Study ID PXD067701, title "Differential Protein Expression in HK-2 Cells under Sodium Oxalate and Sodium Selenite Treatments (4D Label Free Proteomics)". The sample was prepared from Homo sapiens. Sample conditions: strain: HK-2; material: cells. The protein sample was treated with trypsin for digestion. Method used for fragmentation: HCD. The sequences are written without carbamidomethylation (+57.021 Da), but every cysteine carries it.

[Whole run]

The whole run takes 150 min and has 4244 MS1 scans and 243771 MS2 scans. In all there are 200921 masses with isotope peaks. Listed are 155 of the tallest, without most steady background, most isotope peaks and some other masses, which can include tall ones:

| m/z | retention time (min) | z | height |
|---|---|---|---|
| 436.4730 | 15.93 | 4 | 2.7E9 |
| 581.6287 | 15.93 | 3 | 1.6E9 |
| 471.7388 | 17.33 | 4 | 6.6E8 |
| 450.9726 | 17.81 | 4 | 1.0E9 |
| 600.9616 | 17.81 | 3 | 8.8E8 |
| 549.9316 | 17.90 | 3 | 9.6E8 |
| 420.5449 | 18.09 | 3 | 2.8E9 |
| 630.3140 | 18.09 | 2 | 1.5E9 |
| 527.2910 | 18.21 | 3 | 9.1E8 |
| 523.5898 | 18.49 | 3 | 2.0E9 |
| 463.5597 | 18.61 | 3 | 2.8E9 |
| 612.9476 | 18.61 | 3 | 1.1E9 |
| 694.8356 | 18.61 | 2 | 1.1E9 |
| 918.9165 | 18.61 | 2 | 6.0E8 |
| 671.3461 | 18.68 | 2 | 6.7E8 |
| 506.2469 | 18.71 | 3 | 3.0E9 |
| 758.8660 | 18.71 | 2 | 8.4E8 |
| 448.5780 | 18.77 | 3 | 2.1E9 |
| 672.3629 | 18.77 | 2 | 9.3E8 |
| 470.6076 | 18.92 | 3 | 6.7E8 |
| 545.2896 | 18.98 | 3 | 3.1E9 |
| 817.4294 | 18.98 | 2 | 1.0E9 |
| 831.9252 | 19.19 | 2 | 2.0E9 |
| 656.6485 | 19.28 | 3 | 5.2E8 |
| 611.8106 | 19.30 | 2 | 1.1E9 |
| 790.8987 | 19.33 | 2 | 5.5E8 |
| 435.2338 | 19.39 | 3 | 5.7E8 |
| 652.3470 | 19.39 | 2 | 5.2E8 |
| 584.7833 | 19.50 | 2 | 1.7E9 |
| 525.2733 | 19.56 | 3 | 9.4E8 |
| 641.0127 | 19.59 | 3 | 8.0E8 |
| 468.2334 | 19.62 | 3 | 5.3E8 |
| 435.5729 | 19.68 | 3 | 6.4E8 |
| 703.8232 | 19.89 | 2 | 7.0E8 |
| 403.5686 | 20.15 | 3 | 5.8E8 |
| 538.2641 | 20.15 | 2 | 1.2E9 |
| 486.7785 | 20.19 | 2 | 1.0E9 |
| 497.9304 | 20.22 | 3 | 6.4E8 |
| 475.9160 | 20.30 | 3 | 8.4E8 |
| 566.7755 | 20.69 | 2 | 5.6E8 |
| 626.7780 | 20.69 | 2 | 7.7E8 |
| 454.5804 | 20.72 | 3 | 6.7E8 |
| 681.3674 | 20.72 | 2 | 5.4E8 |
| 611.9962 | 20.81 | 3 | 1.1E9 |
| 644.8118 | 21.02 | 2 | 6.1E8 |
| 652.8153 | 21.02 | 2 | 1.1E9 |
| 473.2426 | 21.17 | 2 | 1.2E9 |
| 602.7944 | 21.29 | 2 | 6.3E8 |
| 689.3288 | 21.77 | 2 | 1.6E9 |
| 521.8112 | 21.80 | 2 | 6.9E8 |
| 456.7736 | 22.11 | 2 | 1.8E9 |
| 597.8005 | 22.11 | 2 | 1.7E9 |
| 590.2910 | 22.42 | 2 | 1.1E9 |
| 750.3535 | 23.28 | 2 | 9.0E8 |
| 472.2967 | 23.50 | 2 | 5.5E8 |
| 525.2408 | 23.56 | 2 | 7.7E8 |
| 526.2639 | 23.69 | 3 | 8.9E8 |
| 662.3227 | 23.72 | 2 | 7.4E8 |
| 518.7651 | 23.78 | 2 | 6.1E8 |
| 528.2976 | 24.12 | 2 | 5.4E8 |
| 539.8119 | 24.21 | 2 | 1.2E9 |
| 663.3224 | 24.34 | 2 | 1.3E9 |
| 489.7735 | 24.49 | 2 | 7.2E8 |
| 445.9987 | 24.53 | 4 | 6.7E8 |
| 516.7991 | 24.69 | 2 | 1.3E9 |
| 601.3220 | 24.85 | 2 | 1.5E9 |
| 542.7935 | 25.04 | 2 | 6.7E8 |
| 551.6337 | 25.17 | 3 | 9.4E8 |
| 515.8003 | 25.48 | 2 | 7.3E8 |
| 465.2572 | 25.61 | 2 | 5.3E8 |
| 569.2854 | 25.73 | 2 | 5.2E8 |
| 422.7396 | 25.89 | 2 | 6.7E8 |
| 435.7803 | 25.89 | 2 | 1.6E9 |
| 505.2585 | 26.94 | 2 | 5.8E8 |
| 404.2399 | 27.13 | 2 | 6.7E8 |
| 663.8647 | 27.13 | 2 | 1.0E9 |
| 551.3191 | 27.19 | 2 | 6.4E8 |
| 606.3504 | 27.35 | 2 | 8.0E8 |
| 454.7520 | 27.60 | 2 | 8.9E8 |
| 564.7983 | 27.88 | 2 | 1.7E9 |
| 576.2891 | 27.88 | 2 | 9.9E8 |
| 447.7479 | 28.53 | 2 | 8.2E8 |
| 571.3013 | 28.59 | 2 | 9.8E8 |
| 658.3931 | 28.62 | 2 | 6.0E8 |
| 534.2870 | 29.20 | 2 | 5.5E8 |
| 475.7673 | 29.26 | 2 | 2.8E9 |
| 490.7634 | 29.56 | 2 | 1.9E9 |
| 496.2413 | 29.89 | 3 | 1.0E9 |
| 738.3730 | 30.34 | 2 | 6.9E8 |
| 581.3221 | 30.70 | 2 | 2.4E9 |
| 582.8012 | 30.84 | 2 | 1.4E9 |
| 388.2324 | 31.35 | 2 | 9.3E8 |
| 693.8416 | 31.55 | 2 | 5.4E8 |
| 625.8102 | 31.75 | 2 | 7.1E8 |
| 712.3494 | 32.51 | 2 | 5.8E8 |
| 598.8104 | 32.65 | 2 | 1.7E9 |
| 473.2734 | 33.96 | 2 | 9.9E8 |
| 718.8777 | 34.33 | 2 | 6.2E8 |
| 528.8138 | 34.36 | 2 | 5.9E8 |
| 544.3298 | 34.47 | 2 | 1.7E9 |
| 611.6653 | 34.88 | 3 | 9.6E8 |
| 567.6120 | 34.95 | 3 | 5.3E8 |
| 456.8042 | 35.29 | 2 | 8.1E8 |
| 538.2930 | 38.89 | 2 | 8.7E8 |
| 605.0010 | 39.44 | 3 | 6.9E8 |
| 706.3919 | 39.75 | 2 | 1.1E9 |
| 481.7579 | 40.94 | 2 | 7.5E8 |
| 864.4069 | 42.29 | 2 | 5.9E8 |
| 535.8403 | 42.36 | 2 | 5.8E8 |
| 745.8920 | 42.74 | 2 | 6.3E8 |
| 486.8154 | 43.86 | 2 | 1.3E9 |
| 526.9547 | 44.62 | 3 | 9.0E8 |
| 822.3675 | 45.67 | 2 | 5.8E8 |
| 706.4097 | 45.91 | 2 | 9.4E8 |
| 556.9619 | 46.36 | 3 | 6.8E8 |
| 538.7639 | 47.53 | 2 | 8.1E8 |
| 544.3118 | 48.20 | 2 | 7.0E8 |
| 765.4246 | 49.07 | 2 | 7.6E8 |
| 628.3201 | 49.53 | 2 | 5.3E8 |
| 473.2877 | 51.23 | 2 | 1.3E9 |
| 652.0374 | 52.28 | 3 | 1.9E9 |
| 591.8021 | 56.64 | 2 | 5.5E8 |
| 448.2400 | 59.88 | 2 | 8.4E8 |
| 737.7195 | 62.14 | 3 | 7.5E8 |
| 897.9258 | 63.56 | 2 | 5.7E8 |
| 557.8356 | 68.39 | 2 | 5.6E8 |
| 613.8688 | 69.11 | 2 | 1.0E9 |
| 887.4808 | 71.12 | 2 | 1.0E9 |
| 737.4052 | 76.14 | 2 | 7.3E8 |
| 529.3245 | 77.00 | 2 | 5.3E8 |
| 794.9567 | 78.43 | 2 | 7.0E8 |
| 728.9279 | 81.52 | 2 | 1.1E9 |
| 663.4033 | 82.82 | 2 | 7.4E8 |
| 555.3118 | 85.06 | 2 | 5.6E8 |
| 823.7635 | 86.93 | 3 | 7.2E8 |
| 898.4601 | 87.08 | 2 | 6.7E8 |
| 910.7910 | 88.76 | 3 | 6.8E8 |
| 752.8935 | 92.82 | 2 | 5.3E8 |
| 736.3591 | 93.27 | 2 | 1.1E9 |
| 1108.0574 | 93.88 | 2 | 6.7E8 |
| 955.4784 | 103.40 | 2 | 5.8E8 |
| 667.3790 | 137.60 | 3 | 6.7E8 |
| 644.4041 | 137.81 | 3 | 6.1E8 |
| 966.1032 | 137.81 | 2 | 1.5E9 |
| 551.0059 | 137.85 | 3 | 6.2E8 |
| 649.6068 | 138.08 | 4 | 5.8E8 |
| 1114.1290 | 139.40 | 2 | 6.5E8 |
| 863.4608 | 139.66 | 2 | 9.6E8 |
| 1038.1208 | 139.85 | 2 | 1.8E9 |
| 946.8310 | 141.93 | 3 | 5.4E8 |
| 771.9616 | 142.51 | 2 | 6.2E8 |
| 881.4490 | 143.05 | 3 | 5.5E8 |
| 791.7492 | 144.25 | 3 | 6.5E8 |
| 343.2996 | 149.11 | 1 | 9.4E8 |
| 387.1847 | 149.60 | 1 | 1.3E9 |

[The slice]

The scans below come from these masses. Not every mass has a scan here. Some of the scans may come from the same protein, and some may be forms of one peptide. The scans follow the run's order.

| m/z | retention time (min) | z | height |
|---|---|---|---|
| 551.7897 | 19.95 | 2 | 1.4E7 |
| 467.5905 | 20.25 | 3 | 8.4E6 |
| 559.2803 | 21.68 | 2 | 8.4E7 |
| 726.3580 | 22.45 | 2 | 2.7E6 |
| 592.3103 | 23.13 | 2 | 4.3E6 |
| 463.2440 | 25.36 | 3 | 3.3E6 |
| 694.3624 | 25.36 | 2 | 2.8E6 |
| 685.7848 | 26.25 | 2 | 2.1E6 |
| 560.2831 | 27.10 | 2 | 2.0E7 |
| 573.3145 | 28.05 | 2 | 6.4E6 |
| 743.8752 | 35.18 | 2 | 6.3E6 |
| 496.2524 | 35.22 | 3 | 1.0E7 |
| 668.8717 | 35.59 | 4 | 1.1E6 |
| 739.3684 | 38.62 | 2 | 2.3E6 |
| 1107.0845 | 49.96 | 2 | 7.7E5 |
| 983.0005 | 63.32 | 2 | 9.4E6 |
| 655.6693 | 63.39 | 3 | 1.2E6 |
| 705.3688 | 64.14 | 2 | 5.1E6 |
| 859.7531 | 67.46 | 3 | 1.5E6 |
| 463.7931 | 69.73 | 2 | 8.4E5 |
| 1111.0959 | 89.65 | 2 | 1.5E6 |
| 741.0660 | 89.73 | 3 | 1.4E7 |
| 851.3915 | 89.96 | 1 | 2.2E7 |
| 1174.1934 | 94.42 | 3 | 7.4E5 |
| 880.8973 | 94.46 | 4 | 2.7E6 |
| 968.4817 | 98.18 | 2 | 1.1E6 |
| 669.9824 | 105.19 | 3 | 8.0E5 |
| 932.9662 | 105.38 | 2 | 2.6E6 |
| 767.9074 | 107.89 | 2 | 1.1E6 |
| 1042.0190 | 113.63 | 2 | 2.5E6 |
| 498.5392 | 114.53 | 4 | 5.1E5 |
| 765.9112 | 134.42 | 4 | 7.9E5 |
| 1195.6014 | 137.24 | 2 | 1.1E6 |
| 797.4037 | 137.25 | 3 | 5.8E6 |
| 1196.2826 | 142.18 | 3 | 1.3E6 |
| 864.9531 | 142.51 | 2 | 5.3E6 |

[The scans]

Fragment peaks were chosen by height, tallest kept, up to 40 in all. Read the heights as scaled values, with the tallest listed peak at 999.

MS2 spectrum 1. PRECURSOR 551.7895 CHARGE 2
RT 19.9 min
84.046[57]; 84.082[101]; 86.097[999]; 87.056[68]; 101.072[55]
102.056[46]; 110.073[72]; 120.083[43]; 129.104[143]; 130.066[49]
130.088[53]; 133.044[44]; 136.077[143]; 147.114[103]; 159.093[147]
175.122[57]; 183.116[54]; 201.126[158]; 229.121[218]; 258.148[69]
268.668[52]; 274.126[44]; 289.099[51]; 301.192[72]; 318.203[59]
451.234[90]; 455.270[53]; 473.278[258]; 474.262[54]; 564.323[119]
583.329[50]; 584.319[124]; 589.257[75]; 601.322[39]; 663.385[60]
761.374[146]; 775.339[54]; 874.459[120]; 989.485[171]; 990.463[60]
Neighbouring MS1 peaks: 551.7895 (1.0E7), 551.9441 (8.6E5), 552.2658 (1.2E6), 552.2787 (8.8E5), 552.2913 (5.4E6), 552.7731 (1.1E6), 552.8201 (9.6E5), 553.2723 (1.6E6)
What it could be:
1. IDLCQPTQK (0.99)
Annotation:
- immonium L/I, 86.097
- y4, 473.278
- b2, 229.121
- y8, 989.485
- a2, 201.126
- y6, 761.374
- y1-H2O, 129.104
- y5-NH3, 584.319
- y7, 874.459
- y1, 147.114
- immonium K-NH3, 84.082
- y2-NH3, 258.148
- immonium Q-NH3, 84.046
- immonium Q, 101.072
- y1-NH3, 130.088
- y4-H2O, 455.270
- int CQ, 289.099
- y5-H2O, 583.329
- immonium C(cam), 133.044
- int LC, 274.126

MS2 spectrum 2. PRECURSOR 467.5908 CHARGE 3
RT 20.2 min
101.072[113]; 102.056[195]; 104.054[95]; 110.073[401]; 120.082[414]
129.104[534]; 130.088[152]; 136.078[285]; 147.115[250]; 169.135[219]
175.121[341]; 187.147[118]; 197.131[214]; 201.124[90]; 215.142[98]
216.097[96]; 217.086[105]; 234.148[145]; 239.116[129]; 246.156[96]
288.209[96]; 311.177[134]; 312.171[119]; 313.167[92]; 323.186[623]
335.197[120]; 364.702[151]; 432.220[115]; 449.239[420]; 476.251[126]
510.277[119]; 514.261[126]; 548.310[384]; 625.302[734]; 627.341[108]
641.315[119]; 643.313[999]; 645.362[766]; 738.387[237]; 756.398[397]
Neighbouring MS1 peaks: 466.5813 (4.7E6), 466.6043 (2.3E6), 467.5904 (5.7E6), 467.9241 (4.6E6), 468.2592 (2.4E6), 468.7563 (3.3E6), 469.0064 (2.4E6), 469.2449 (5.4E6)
What it could be:
1. EIREDLPVNTSK (0.99)
Annotation:
- b5, 643.313
- y6, 645.362
- b5-H2O, 625.302
- y6²⁺, 323.186
- y1-H2O, 129.104
- y4, 449.239
- b6, 756.398
- y5, 548.310
- y1, 147.115
- b6-H2O, 738.387
- int PV-CO, 169.135
- int PV, 197.131
- a1, 102.056
- y1-NH3, 130.088
- y2, 234.148
- int PVN, 311.177
- y3, 335.197
- b4-H2O, 510.277
- a2, 215.142

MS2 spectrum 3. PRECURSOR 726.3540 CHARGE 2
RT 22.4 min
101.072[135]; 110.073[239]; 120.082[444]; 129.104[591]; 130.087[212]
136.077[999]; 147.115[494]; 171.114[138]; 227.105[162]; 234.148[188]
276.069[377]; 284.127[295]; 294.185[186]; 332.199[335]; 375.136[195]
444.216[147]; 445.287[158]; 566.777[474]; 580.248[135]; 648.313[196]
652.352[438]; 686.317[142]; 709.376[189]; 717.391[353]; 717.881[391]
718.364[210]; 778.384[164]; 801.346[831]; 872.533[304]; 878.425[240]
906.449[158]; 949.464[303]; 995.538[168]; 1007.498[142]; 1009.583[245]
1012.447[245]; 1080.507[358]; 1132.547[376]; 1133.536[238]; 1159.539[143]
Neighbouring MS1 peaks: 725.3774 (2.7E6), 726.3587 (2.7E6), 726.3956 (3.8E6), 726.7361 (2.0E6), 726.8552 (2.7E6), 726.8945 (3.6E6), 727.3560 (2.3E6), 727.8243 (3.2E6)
What it could be:
1. GVYPEQGDCVISK (0.99)
Annotation:
- immonium Y, 136.077
- a2, 129.104
- y1, 147.115
- y10²⁺, 566.777
- y10, 1132.547
- y1-NH3, 130.087
- y11²⁺, 648.313
- int DCV, 375.136
- y2, 234.148
- y7, 778.384
- y8, 906.449
- immonium Q, 101.072

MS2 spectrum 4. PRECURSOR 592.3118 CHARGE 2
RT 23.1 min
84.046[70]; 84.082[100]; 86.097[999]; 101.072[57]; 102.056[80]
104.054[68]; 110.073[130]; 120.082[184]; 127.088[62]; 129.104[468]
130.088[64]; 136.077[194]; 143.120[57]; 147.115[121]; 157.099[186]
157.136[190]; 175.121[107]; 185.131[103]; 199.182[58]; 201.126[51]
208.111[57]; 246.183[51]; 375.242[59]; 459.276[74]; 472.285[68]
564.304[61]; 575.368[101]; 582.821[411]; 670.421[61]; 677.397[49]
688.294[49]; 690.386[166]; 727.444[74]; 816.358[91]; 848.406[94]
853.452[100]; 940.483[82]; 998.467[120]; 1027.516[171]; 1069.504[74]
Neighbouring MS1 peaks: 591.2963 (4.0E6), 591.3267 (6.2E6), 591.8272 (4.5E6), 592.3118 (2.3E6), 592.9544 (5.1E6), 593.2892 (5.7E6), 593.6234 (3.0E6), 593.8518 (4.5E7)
What it could be:
1. GVSSYDTVISR (0.99)
Annotation:
- immonium L/I, 86.097
- a2, 129.104
- immonium Y, 136.077
- b2, 157.099
- y9, 1027.516
- y6, 690.386
- y1, 175.121
- y7, 853.452
- y8, 940.483
- y3, 375.242
- int TV, 201.126

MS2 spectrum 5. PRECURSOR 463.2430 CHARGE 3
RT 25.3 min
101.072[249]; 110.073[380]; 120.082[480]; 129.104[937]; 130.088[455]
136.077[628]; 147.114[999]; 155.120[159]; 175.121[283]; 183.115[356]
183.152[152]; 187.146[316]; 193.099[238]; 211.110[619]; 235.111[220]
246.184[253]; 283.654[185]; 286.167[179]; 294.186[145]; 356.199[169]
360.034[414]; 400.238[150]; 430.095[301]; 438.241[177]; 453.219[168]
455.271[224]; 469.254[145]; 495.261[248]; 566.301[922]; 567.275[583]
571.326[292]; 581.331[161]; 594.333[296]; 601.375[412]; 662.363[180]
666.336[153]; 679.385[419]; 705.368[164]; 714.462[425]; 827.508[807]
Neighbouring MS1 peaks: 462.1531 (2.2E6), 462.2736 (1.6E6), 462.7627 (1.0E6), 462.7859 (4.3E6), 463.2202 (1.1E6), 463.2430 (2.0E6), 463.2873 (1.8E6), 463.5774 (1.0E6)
What it could be:
1. DSHLNVQVSNFK (0.65)
2. something unlisted (0.35)
Annotation:
- y1, 147.114
- y1-H2O, 129.104
- immonium F, 120.082
- y1-NH3, 130.088
- immonium H, 110.073
- y5, 594.333
- immonium Q, 101.072
- y4, 495.261
- y6-NH3, 705.368
- y2, 294.186

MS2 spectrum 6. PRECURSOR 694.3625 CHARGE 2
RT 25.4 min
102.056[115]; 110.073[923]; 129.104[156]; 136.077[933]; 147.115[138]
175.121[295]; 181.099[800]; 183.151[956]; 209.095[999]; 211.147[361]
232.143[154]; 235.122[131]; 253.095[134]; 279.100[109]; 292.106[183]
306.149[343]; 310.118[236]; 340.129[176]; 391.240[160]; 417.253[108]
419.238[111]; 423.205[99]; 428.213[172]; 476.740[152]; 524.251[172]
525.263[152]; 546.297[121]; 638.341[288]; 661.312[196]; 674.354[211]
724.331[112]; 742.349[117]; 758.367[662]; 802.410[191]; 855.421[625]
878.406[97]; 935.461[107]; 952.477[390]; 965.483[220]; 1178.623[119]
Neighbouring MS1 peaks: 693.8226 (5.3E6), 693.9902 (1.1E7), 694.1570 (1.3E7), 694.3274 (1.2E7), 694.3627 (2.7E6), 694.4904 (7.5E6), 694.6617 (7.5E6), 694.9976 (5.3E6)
What it could be: no reliable match

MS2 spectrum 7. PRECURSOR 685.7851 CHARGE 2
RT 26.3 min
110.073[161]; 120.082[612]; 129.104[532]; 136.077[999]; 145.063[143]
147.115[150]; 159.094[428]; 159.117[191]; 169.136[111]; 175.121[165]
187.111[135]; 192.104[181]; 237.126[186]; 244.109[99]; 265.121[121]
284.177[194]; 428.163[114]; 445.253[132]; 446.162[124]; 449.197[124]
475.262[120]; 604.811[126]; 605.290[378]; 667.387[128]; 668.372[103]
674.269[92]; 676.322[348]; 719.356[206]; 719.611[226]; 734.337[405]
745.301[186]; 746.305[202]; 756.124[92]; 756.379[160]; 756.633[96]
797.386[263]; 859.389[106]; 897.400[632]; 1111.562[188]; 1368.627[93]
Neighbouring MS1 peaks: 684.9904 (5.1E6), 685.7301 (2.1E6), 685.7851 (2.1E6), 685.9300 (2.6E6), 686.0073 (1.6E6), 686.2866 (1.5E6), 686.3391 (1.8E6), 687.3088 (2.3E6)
What it could be:
1. DDGWYEGVCNR (0.99)
Annotation:
- immonium Y, 136.077
- y7, 897.400
- immonium W, 159.094
- y6, 734.337
- y5, 605.290
- y1, 175.121
- y3, 449.197

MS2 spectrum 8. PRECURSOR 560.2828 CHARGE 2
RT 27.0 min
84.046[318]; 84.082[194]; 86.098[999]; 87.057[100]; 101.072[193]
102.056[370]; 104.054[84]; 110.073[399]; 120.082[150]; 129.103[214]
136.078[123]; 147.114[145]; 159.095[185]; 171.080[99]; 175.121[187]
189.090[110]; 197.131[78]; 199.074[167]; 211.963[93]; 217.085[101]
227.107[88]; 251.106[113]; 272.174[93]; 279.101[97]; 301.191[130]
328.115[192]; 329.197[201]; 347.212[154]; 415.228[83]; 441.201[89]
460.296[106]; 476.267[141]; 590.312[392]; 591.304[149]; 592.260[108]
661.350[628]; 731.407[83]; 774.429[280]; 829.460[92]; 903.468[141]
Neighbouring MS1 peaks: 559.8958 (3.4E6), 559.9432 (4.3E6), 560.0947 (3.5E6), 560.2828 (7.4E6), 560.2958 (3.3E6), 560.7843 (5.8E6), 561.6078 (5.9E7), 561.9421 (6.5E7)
What it could be:
1. ESELANFGPR (0.99)
Annotation:
- immonium L/I, 86.098
- y6, 661.350
- y5, 590.312
- a1, 102.056
- immonium E-H2O, 84.046
- y7, 774.429
- y3, 329.197
- b3-H2O, 328.115
- y1, 175.121
- b2-H2O, 199.074
- immonium F, 120.082
- y4, 476.267
- a2, 189.090
- b2, 217.085
- immonium N, 87.057
- y2, 272.174
- b4-H2O, 441.201

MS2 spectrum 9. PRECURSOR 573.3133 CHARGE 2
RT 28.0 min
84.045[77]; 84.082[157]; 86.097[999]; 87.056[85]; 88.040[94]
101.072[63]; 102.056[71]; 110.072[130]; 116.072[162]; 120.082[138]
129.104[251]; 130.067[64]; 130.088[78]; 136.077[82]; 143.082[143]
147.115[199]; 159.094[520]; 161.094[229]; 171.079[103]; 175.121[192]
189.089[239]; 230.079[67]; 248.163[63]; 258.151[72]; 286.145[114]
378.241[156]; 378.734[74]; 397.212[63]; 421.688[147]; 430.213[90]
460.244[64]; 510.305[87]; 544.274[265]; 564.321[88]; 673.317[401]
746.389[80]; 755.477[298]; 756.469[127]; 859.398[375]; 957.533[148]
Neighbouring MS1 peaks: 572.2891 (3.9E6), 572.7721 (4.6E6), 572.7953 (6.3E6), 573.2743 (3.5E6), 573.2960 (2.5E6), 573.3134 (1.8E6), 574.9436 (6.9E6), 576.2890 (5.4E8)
What it could be:
1. STSDPAEVLVK (0.60)
2. something unlisted (0.40)
Annotation:
- immonium L/I, 86.097
- y7, 755.477
- y1-H2O, 129.104
- b2, 189.089
- a2, 161.094
- y1, 147.115
- immonium K-NH3, 84.082
- y7²⁺, 378.241
- y9, 957.533
- b2-H2O, 171.079
- immonium D, 88.040
- y1-NH3, 130.088
- immonium E-H2O, 84.045
- immonium E, 102.056
- int PAEV, 397.212

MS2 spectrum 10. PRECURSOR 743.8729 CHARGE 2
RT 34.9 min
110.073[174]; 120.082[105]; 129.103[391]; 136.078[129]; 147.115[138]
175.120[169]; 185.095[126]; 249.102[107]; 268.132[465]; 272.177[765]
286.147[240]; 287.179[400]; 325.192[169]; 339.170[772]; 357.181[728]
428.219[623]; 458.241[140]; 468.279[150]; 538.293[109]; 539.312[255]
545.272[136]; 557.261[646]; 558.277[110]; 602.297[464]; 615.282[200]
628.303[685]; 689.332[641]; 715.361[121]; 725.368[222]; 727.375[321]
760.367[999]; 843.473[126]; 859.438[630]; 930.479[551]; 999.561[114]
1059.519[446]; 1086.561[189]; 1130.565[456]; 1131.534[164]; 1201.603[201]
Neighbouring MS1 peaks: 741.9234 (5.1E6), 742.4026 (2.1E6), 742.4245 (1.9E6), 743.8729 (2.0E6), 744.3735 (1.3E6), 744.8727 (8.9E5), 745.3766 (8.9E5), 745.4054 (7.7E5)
What it could be:
1. (ac)-AATAAEAVASGSGEPR (0.99)
Annotation:
- y8, 760.367
- b4-H2O, 339.170
- y2, 272.177
- b4, 357.181
- b7, 628.303
- b6, 557.261
- y7, 689.332
- y9, 859.438
- b5, 428.219
- y10, 930.479
- b3-H2O, 268.132
- y6, 602.297
- y12, 1130.565
- y11, 1059.519
- b8, 727.375
- b3, 286.147
- y13, 1201.603
- y1, 175.120
- y4, 458.241
- y5, 545.272
- b2, 185.095

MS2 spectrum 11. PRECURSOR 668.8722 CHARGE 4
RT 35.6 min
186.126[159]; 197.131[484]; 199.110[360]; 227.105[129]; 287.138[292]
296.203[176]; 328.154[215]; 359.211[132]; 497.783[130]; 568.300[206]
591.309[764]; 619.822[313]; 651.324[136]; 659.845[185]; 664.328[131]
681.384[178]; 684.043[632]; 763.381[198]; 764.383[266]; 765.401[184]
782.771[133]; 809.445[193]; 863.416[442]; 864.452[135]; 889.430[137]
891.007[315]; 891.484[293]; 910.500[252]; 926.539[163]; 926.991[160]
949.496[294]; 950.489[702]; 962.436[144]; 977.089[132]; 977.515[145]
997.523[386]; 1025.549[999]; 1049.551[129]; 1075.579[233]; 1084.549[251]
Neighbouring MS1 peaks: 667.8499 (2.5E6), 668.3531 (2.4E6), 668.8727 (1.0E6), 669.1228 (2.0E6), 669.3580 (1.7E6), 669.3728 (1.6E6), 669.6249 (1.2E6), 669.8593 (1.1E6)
What it could be: no reliable match

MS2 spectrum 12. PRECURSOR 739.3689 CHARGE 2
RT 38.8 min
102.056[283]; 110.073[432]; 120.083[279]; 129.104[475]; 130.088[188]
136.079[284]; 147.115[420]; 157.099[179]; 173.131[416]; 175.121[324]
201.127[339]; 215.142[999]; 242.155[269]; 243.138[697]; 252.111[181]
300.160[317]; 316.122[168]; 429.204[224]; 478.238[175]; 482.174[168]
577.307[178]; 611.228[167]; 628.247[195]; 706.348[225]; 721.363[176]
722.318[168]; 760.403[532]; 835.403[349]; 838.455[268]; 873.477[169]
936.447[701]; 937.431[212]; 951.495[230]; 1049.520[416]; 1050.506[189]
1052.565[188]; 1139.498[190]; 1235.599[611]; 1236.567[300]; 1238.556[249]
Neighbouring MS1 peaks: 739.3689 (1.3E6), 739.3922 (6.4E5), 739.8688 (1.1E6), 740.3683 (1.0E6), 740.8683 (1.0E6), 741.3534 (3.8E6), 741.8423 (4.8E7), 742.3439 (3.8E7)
What it could be:
1. LEGELTEEVEMAK (0.99)
Annotation:
- a2, 215.142
- y8, 936.447
- b2, 243.138
- y11, 1235.599
- y1-H2O, 129.104
- y1, 147.115
- y9, 1049.520
- y7, 835.403
- y2-NH3, 201.127
- b3, 300.160
- immonium E, 102.056
- y6, 706.348
- b4, 429.204
- y1-NH3, 130.088
- y5, 577.307
- y4, 478.238

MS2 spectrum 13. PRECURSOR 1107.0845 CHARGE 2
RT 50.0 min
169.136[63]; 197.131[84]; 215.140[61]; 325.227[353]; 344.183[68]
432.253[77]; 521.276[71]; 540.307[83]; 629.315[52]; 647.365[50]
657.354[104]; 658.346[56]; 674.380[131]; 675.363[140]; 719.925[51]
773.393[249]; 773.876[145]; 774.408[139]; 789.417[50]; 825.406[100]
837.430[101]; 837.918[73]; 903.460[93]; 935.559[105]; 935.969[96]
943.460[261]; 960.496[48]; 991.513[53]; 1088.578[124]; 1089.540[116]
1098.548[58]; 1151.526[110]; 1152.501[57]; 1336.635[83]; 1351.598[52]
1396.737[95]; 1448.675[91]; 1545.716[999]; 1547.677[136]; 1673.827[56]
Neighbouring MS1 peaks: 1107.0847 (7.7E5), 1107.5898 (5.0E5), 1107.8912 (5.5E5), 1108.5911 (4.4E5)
What it could be:
1. TLEPVKPPTVPNDYMTSPAR (0.90)
Annotation:
- y14, 1545.716
- int PVK, 325.227
- y10, 1151.526
- y15²⁺, 837.430
- y7, 825.406
- b17²⁺, 935.969
- y13, 1448.675
- b2-H2O, 197.131
- b5, 540.307
- b3, 344.183
- b2, 215.140
- precursor-NH3²⁺, 1098.548
- y15, 1673.827

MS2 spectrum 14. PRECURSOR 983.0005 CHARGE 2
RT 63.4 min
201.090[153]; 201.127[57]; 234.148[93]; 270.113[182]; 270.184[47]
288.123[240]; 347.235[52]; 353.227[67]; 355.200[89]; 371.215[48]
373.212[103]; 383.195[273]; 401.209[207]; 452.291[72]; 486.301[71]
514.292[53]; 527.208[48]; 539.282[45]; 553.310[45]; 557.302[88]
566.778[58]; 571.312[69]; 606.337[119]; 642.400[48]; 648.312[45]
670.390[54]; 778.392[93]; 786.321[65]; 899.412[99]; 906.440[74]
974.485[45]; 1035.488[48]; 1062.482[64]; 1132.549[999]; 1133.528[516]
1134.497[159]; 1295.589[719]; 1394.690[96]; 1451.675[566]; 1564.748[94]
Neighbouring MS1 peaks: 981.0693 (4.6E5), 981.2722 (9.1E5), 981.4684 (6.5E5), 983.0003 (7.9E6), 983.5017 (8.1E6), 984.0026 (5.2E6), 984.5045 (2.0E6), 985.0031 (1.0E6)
Against scan 3, this peptide measures about 513.29 Da heavier. Recurring here: scan 3's y2, y7, y8, y10, y10²⁺ and y11²⁺.
What it could be:
1. AESLIGVYPEQGDCVISK (0.99)
Annotation:
- y10, 1132.549
- y11, 1295.589
- y13, 1451.675
- b4-H2O, 383.195
- b3, 288.123
- b4, 401.209
- b3-H2O, 270.113
- b2, 201.090
- y5, 606.337
- a4, 373.212
- y12, 1394.690
- y7, 778.392
- y2, 234.148
- y8, 906.440
- a5, 486.301
- b6, 571.312
- y10²⁺, 566.778
- int SL, 201.127
- b7, 670.390
- b5, 514.292
- y3, 347.235
- y9, 1035.488
- int IGV, 270.184
- b6-H2O, 553.310
- y11²⁺, 648.312
- precursor-NH3²⁺, 974.485

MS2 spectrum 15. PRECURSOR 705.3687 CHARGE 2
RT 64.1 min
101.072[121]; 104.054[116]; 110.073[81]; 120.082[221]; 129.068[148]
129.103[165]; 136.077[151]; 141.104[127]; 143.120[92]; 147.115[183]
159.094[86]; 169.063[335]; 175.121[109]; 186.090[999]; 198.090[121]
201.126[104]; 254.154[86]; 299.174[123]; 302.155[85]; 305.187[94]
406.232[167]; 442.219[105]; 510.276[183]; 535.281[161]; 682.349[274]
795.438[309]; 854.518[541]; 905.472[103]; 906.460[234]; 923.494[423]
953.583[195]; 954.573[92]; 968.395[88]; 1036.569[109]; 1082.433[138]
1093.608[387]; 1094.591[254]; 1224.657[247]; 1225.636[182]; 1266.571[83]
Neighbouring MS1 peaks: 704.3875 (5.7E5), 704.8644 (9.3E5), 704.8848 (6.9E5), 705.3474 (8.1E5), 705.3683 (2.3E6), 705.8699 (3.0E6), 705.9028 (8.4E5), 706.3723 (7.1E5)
What it could be:
1. GQMGIQLFETSAK (0.99)
Annotation:
- b2, 186.090
- y8, 923.494
- y10, 1093.608
- b2-NH3, 169.063
- y7, 795.438
- y6, 682.349
- y11, 1224.657
- y8-NH3, 906.460
- immonium F, 120.082
- y9-NH3²⁺, 510.276
- y1, 147.115
- y4, 406.232
- y1-H2O, 129.103
- y5, 535.281
- int GIQ, 299.174
- immonium Q, 101.072
- immonium M, 104.054
- y9, 1036.569
- y2-NH3, 201.126
- y8-H2O, 905.472
- y3, 305.187
- int MGI, 302.155

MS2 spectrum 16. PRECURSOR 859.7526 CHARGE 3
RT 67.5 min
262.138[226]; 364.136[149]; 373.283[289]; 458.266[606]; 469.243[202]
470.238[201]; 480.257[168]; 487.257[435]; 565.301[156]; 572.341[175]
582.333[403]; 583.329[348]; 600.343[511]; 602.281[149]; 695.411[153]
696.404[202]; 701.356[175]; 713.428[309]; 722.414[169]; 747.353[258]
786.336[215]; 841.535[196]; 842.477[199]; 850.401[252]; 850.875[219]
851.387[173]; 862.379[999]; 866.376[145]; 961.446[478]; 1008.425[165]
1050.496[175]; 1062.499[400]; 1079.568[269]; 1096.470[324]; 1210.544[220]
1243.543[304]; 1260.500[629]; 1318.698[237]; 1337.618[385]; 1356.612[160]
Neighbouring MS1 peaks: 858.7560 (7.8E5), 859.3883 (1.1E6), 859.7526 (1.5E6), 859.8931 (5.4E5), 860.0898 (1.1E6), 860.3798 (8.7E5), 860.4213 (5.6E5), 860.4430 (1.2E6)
What it could be:
1. GDSTLQVSSGLNENLTVN(deam)GGGWNEK (0.90)
Annotation:
- y8, 862.379
- y9, 961.446
- y10, 1062.499
- y7, 747.353
- b7, 701.356
- b6, 602.281

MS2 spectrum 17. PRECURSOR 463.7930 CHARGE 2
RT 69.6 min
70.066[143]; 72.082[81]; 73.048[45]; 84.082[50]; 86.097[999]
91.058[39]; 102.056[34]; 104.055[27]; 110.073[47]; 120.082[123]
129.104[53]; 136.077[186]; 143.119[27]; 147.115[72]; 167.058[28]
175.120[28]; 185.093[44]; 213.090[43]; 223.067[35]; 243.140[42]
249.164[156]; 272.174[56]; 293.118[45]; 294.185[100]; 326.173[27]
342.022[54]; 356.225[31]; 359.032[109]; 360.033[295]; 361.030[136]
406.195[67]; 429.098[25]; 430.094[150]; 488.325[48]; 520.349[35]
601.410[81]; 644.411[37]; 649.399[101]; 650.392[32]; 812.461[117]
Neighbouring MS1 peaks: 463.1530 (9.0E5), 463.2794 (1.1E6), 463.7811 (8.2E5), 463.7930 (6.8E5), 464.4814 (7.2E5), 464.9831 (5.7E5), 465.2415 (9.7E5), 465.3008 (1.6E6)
What it could be:
1. DPILISLR (0.30)
2. DPLILLSR (0.20)
3. something unlisted (0.50)
The evidence is split between these peptides.
Annotation for the first candidate:
- immonium L/I, 86.097
- immonium P, 70.066
- y5, 601.410
- y4, 488.325
- a2, 185.093
- b2, 213.090
- y1, 175.120
- b3, 326.173

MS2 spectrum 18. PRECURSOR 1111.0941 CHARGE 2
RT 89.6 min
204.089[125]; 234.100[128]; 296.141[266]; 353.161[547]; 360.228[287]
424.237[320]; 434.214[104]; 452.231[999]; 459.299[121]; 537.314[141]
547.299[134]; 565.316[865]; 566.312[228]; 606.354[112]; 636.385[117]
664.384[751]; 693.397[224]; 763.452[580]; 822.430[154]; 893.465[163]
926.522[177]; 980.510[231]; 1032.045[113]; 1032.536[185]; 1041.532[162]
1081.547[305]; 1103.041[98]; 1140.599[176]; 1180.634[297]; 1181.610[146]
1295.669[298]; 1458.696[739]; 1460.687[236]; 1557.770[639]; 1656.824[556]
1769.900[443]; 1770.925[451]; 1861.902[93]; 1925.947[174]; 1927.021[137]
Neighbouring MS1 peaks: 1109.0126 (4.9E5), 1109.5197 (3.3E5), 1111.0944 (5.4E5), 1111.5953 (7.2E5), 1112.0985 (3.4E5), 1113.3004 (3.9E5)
What it could be:
1. GTHGVIVVYDVTSAESFVNVK (0.99)
Annotation:
- b5, 452.231
- b6, 565.316
- b7, 664.384
- y13, 1458.696
- y14, 1557.770
- b8, 763.452
- y15, 1656.824
- b4, 353.161
- y16, 1769.900
- y10, 1081.547
- y12, 1295.669
- y11, 1180.634
- y3, 360.228
- b3, 296.141
- y9, 980.510
- y6, 693.397
- b9, 926.522
- b11, 1140.599
- y8, 893.465
- b10, 1041.532
- y7, 822.430
- a6, 537.314
- b6-H2O, 547.299
- y4, 459.299
- a7, 636.385
- y19²⁺, 1032.045
- y5, 606.354
- b5-H2O, 434.214
- b18, 1861.902

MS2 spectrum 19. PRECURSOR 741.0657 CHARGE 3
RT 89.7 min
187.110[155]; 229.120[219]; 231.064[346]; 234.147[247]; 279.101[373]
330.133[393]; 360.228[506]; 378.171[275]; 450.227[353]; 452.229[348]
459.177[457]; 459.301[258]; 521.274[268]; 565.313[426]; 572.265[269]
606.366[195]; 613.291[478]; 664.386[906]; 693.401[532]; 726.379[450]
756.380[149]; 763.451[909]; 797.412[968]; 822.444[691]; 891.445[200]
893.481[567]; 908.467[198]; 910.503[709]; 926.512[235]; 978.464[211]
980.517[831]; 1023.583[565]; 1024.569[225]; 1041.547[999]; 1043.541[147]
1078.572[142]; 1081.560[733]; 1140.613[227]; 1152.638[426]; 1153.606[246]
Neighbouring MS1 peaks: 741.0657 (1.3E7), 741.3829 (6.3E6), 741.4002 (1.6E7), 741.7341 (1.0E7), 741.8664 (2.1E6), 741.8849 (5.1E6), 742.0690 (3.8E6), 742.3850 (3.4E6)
The same neutral mass as scan 18, at another charge and at about the same time. The peaks in common include scan 18's y3, y4, y5, y6, y7, y8, y9 and y10.
What it could be:
1. GTHGVIVVYDVTSAESFVNVK (0.99)
Annotation:
- b10, 1041.547
- b8, 763.451
- b7, 664.386
- y9, 980.517
- y10, 1081.560
- y7, 822.444
- y8, 893.481
- y6, 693.401
- y3, 360.228
- b6, 565.313
- int YD, 279.101
- b5, 452.229
- int VYD, 378.171
- b10²⁺, 521.274
- y4, 459.301
- b9, 926.512
- b11, 1140.613
- y5, 606.366

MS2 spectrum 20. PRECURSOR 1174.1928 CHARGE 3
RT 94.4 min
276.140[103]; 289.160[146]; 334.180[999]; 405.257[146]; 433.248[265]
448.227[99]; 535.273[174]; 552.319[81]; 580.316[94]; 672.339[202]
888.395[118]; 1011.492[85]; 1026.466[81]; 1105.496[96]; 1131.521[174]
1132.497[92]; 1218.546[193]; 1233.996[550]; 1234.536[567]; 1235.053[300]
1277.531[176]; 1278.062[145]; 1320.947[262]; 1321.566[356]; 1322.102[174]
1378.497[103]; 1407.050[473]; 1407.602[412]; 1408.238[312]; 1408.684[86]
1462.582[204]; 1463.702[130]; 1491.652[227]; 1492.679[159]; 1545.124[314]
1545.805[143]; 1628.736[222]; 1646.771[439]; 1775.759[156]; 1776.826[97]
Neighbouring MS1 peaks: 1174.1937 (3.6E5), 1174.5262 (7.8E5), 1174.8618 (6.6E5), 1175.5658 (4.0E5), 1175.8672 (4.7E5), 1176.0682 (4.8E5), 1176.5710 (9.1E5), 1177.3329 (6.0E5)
What it could be:
1. GLYVFQGDSSPCSAFEFHCLSGECIHSSWR (0.90)
Annotation:
- b3, 334.180
- b4, 433.248
- y12, 1491.652
- y13, 1628.736
- y25-NH3²⁺, 1462.582
- y5, 672.339
- y10, 1218.546
- y21²⁺, 1277.531
- y4, 535.273
- y9, 1131.521
- y14, 1775.759
- a4, 405.257
- y14²⁺, 888.395
- y3, 448.227
- y18²⁺, 1105.496
- b5, 580.316
- y16²⁺, 1026.466
- a5, 552.319

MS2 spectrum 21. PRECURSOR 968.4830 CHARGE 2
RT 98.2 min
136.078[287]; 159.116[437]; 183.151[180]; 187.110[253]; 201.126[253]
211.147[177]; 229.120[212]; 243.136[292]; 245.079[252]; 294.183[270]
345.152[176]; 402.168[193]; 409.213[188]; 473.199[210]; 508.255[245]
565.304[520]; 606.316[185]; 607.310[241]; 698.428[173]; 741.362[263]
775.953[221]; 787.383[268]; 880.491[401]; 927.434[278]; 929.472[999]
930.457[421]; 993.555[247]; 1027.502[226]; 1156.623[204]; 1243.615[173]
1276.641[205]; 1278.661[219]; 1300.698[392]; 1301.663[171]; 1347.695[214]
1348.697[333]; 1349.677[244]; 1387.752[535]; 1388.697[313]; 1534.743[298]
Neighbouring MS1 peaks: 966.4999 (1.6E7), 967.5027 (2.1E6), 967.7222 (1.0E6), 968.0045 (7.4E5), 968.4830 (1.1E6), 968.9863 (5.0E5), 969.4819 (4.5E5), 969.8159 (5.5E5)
What it could be:
1. ADNTFSGSYITTIGVDFK (0.90)
Annotation:
- y13, 1387.752
- y5, 565.304
- y8, 880.491
- y12, 1300.698
- immonium Y, 136.078
- y2, 294.183
- y9, 993.555
- y10, 1156.623
- b4, 402.168
- y3, 409.213

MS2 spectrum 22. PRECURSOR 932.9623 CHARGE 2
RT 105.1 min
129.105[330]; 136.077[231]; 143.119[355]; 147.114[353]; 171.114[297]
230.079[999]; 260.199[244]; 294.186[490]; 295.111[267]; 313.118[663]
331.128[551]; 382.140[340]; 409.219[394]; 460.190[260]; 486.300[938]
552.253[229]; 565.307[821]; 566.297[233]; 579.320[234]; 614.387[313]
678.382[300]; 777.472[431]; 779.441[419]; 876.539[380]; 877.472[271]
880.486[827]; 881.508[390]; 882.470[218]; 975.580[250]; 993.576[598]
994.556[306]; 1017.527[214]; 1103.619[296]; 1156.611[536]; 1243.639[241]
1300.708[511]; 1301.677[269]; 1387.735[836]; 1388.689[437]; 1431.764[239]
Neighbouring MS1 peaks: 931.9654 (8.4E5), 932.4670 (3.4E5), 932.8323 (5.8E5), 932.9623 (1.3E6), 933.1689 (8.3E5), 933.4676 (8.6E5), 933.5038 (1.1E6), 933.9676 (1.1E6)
Compared with scan 21, this peptide measures about 71.04 Da lighter. Recurring here: that scan's y2, y3, y5, y8, y9, y10, y12 and y13. Moved by the same mass: that scan's b4 to 331.128 (b3 here).
What it could be:
1. DNTFSGSYITTIGVDFK (0.99)
Annotation:
- b2, 230.079
- y13, 1387.735
- y8, 880.486
- y5, 565.307
- b3-H2O, 313.118
- y9, 993.576
- b3, 331.128
- y10, 1156.611
- y12, 1300.708
- y2, 294.186
- y7, 779.441
- y3, 409.219
- int IG-CO, 143.119
- y1, 147.114
- y1-H2O, 129.105
- y6, 678.382
- int IG, 171.114
- b4-H2O, 460.190
- y9-H2O, 975.580
- y11, 1243.639
- immonium Y, 136.077

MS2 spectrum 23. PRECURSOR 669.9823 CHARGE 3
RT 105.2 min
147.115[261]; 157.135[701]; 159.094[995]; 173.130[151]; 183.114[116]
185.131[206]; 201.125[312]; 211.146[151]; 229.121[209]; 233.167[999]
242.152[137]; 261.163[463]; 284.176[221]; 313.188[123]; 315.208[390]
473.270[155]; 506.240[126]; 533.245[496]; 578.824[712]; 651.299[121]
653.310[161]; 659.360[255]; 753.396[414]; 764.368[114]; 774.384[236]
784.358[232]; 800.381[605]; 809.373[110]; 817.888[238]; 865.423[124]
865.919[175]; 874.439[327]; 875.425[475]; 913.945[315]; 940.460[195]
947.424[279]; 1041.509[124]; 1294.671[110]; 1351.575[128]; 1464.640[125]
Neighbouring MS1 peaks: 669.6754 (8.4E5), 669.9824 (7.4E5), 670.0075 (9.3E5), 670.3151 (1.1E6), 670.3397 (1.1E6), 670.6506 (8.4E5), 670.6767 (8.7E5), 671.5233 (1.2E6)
What it could be:
1. DPVHGFMYWTDWGTPAK (0.99)
Annotation:
- immonium W, 159.094
- y8, 875.425
- y3, 315.208
- y2-NH3, 201.125
- b8, 947.424
- y1, 147.115
- y6, 659.360
- y7, 774.384
- b7, 784.358
- b6, 653.310
- y5, 473.270
- b5, 506.240

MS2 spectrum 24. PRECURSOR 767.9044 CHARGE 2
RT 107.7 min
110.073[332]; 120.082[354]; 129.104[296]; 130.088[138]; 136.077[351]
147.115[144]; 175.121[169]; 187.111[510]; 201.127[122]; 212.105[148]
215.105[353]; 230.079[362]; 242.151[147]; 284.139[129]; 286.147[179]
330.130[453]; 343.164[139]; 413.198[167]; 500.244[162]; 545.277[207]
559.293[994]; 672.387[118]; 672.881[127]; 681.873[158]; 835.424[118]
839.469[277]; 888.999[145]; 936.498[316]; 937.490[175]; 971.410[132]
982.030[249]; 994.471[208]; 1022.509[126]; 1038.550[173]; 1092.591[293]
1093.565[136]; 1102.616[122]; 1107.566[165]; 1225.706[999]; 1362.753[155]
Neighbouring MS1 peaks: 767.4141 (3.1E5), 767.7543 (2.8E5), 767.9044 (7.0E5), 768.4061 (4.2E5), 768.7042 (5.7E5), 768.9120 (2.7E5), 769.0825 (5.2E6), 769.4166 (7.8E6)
What it could be:
1. DVDLGVTYIPWEK (0.99)
Annotation:
- y4, 559.293
- a2, 187.111
- b3, 330.130
- b2, 215.105
- immonium Y, 136.077
- y7, 936.498
- y1-H2O, 129.104
- y9, 1092.591
- b5, 500.244
- y1, 147.115
- y1-NH3, 130.088
- y5, 672.387

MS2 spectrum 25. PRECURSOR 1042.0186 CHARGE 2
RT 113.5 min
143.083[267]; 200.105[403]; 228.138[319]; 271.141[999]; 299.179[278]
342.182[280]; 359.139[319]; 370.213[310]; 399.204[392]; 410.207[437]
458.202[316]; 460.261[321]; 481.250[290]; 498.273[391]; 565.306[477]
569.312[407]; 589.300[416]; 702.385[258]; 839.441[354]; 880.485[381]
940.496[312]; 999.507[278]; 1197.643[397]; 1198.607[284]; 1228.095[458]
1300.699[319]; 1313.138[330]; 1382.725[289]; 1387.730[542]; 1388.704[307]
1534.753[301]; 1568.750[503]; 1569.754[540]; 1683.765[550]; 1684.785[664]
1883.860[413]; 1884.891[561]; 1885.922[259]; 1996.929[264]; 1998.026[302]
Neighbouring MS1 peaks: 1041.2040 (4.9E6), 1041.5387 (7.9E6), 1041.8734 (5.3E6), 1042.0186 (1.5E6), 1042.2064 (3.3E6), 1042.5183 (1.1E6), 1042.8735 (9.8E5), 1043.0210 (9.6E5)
Relative to scan 21, the neutral mass is about 147.07 Da heavier. Shared peaks include scan 21's y5, y8, y12 and y13.
What it could be:
1. FADNTFSGSYITTIGVDFK (0.90)
Annotation:
- y13, 1387.730
- y5, 565.306
- y8, 880.485
- y12, 1300.699
Looks chimeric with: AAQAGVAVGDWVLSIDGENAGSLTHIEAQNK, 3+, precursor 1041.21. Ions: b2 143.083, b4 342.182, b5 399.204, y4 460.261, b6 498.273, b7 569.312, y5 589.300, y6 702.385, y8 940.496, y11 1197.643, y13 1382.725

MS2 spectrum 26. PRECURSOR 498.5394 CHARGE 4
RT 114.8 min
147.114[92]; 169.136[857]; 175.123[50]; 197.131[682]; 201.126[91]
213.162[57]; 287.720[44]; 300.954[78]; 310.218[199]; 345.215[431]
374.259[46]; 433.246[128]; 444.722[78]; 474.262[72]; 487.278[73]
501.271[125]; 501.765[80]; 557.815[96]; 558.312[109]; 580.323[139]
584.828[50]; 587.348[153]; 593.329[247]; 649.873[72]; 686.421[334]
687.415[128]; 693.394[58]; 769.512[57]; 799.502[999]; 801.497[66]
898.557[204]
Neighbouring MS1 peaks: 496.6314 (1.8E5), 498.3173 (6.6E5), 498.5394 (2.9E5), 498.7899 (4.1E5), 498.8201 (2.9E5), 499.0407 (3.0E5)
What it could be:
1. KDDAHALHLLALLFSAQK (0.90)
Annotation:
- b11²⁺, 593.329
- y5, 580.323
- y4, 433.246
- b9²⁺, 501.271
- b10²⁺ M+1, 558.312
- b10²⁺, 557.815
- y1, 147.114
- b8²⁺, 444.722
- b12²⁺, 649.873
- y6, 693.394

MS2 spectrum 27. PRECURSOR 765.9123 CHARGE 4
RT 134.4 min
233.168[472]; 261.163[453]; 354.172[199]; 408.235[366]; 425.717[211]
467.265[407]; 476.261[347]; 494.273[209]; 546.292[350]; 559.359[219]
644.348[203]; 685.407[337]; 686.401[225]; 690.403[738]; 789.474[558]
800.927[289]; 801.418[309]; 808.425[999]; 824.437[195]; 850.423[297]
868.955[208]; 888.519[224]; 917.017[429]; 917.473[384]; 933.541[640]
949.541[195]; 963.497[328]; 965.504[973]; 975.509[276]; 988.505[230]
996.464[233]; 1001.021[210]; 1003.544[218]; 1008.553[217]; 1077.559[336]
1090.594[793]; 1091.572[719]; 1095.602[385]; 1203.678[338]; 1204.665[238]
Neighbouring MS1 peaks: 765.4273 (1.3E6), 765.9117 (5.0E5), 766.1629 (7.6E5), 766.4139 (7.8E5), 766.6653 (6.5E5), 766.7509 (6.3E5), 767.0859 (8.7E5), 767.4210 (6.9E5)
What it could be:
1. FIFVMPPVEAPPPSLHACHPPPWLAPR (0.60)
2. something unlisted (0.40)
Annotation:
- y22³⁺, 808.425
- y17²⁺, 965.504
- y8, 933.541
- a2, 233.168
- b2, 261.163
- y8²⁺, 467.265
- b3, 408.235
- y18²⁺, 1001.021

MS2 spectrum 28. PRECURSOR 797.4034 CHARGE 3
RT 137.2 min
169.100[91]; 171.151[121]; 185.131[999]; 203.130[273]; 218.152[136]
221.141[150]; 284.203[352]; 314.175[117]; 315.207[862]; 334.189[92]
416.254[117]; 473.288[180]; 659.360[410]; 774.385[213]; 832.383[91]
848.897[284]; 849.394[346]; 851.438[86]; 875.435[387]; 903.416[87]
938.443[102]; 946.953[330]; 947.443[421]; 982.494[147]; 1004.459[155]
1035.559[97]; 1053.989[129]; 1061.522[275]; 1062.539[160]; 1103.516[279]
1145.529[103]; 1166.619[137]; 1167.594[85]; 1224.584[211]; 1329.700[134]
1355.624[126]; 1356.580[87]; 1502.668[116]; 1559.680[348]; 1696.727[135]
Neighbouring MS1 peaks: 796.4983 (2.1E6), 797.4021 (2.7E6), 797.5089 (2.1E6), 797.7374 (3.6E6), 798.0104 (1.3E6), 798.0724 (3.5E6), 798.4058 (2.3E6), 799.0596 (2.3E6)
Against scan 23, this peptide measures about 382.26 Da heavier. The peaks in common include that scan's y3, y6, y7 and y8. Moved by the same mass: that scan's b6 to 1035.559 (b10 here), b7 to 1166.619 (b11 here), b8 to 1329.700 (b12 here).
What it could be:
1. AIVVDPVHGFMYWTDWGTPAK (0.99)
Annotation:
- b2, 185.131
- y3, 315.207
- y6, 659.360
- y8, 875.435
- b3, 284.203
- y14²⁺ M+1, 849.394
- y16²⁺, 946.953
- y14²⁺, 848.897
- y19²⁺, 1103.516
- y9, 1061.522
- y7, 774.385
- y10, 1224.584
- y17²⁺, 1004.459
- b11, 1166.619
- y2, 218.152
- b12, 1329.700
- y18²⁺, 1053.989
- y11, 1355.624
- int VVD, 314.175
- y4, 416.254
- y12, 1502.668
- y16-NH3²⁺, 938.443
- b10, 1035.559
- int PVH, 334.189
- int PA, 169.100

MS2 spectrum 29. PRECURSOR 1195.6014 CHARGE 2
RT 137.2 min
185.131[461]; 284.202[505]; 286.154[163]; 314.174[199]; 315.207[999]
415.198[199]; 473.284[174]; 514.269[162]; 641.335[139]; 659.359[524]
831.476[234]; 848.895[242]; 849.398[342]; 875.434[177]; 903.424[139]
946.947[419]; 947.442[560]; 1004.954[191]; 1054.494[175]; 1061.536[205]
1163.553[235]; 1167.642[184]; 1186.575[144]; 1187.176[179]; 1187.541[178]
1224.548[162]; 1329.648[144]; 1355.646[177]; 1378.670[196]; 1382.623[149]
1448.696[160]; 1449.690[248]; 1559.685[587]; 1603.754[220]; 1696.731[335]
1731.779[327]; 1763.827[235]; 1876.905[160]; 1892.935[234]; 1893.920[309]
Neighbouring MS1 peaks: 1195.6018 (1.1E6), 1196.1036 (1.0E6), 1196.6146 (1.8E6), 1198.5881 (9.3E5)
The same neutral mass as scan 28, at another charge and at about the same time. Recurring here: that scan's b2, b3, y3, y6, y8, y14²⁺ and y16²⁺.
What it could be:
1. AIVVDPVHGFMYWTDWGTPAK (0.99)
Annotation:
- y3, 315.207
- y13, 1559.685
- y16²⁺ M+1, 947.442
- y6, 659.359
- b3, 284.202
- b2, 185.131
- y16²⁺, 946.947
- y14²⁺ M+1, 849.398
- y14, 1696.731
- y14²⁺, 848.895
- b8, 831.476
- int VVD, 314.174
- y8, 875.434
- y5, 473.284
- y10, 1224.548
- b12, 1329.648
- precursor-H2O²⁺, 1186.575
- y6-H2O, 641.335

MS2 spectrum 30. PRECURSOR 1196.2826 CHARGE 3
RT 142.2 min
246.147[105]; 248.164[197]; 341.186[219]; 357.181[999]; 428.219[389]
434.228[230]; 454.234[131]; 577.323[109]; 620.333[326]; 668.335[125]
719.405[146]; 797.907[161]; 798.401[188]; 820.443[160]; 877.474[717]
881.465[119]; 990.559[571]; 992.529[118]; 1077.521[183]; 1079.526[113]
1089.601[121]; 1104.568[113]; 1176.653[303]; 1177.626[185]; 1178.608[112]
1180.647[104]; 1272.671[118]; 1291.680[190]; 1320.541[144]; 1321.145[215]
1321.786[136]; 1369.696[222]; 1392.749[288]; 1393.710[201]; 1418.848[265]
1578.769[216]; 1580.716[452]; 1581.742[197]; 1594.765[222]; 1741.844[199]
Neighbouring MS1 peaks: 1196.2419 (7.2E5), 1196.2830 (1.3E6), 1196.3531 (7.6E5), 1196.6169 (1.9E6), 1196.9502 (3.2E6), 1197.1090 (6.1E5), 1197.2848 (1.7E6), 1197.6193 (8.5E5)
What it could be:
1. DIQAPDGLAVDWIHSNIYWTDSVLGTVSVADTK (0.90)
Annotation:
- b3, 357.181
- y9, 877.474
- y10, 990.559
- b4, 428.219
- y6, 620.333
- y12, 1176.653
- y14, 1392.749
- y4, 434.228
- y16, 1741.844
- y2, 248.164
- y13, 1291.680
- b11-H2O, 1077.521
- y8, 820.443
- y7, 719.405
- int PDGLA, 454.234
- y11, 1089.601

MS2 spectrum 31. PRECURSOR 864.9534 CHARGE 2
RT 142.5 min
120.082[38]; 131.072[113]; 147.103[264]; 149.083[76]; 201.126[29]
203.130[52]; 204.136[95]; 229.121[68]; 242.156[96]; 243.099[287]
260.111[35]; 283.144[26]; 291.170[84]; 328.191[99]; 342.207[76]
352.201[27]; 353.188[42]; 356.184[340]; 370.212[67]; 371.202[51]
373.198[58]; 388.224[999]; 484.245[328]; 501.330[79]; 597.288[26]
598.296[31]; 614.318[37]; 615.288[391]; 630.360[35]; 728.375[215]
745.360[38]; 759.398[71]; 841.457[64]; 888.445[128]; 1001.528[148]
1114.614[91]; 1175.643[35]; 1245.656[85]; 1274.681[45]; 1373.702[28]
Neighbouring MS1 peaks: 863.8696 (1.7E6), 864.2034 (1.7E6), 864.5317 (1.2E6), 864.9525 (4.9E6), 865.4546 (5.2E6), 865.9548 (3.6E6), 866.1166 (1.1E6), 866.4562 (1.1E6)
What it could be:
1. (ac)-AELQMLLEEEIPSGK (0.99)
Annotation:
- y4, 388.224
- b5, 615.288
- b3, 356.184
- b4, 484.245
- b2, 243.099
- b6, 728.375
- y9, 1001.528
- y8, 888.445
- a3, 328.191
- y2, 204.136
- y10, 1114.614
- y11, 1245.656
- y3, 291.170
- y7, 759.398
- y4-H2O, 370.212
- b7, 841.457
- int LQM, 373.198
- y6, 630.360
- int QM, 260.111
- y12, 1373.702

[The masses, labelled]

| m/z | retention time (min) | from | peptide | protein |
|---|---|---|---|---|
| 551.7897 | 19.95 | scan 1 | IDLCQPTQK | SMC1A |
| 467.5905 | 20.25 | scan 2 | EIREDLPVNTSK | MTDH |
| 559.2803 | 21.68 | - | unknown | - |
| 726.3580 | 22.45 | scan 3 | GVYPEQGDCVISK | SMC1A |
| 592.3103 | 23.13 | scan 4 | GVSSYDTVISR | LDLR |
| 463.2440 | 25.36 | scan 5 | DSHLNVQVSNFK (uncertain) | MTDH, if the peptide is right |
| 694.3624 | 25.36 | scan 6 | unknown | - |
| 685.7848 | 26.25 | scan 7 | DDGWYEGVCNR | ABI1 |
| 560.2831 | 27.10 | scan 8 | ESELANFGPR | SMC1A |
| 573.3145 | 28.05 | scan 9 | STSDPAEVLVK (uncertain) | MTDH, if the peptide is right |
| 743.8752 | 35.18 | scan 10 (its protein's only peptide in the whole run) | (ac)-AATAAEAVASGSGEPR | HIF1AN (rests on one peptide) |
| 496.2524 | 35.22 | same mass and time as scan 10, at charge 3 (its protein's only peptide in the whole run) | (ac)-AATAAEAVASGSGEPR | HIF1AN (rests on one peptide) |
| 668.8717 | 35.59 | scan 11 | unknown | - |
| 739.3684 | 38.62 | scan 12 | LEGELTEEVEMAK | SMC1A |
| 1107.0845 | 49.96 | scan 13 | TLEPVKPPTVPNDYMTSPAR | ABI1 |
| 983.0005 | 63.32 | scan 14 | AESLIGVYPEQGDCVISK | SMC1A |
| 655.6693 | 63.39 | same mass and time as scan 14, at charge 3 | AESLIGVYPEQGDCVISK | SMC1A |
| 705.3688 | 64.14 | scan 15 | GQMGIQLFETSAK | RAB35 |
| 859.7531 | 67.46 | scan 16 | GDSTLQVSSGLNENLTVN(deam)GGGWNEK | MTDH |
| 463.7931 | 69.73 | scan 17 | DPILISLR (only a guess) | CORO1B, if the peptide is right |
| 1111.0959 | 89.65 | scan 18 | GTHGVIVVYDVTSAESFVNVK | RAB35 |
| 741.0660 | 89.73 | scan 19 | GTHGVIVVYDVTSAESFVNVK | RAB35 |
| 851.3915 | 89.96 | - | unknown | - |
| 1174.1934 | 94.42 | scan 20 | GLYVFQGDSSPCSAFEFHCLSGECIHSSWR | LDLR |
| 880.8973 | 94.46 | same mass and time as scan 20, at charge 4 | GLYVFQGDSSPCSAFEFHCLSGECIHSSWR | LDLR |
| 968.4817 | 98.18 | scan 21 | ADNTFSGSYITTIGVDFK | RAB35 |
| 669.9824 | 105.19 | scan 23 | DPVHGFMYWTDWGTPAK | LDLR |
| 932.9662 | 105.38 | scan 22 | DNTFSGSYITTIGVDFK | RAB35 |
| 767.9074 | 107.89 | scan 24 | DVDLGVTYIPWEK | SCAF8 |
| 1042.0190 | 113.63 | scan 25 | FADNTFSGSYITTIGVDFK | RAB35 |
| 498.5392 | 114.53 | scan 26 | KDDAHALHLLALLFSAQK | TTC7A |
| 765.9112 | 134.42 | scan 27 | FIFVMPPVEAPPPSLHACHPPPWLAPR (uncertain) | SRCAP, if the peptide is right |
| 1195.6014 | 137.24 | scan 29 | AIVVDPVHGFMYWTDWGTPAK | LDLR |
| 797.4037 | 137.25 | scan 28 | AIVVDPVHGFMYWTDWGTPAK | LDLR |
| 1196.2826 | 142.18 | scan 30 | DIQAPDGLAVDWIHSNIYWTDSVLGTVSVADTK | LDLR |
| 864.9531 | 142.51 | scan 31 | (ac)-AELQMLLEEEIPSGK | ABI1 |

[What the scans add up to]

- Scans 1, 3, 8, 12 and 14: 5 peptides of Structural maintenance of chromosomes protein 1A (SMC1A, Q14683). These scans cover residues 455-467, 520-528, 738-747 and 1197-1214 of its 1233 residues.
- Scans 2 and 16: 2 peptides of Protein LYRIC (MTDH, Q86UE4). These scans cover residues 265-289 and 468-479 of its 582 residues. Scans 5 and 9 may belong here too.
- Scans 4, 20, 23, 28, 29 and 30: 5 peptides of Low-density lipoprotein receptor (LDLR, P01130). These scans cover residues 186-215, 461-504 and 521-541 of its 860 residues.
- Scans 7, 13 and 31: 3 peptides of Abl interactor 1 (ABI1, Q8IZP0). These scans cover residues 2-16, 200-219 and 480-490 of its 508 residues.
- Scans 15, 18, 19, 21, 22 and 25: 5 peptides of Ras-related protein Rab-35 (RAB35, Q15286). These scans cover residues 28-46, 80-100 and 140-152 of its 201 residues.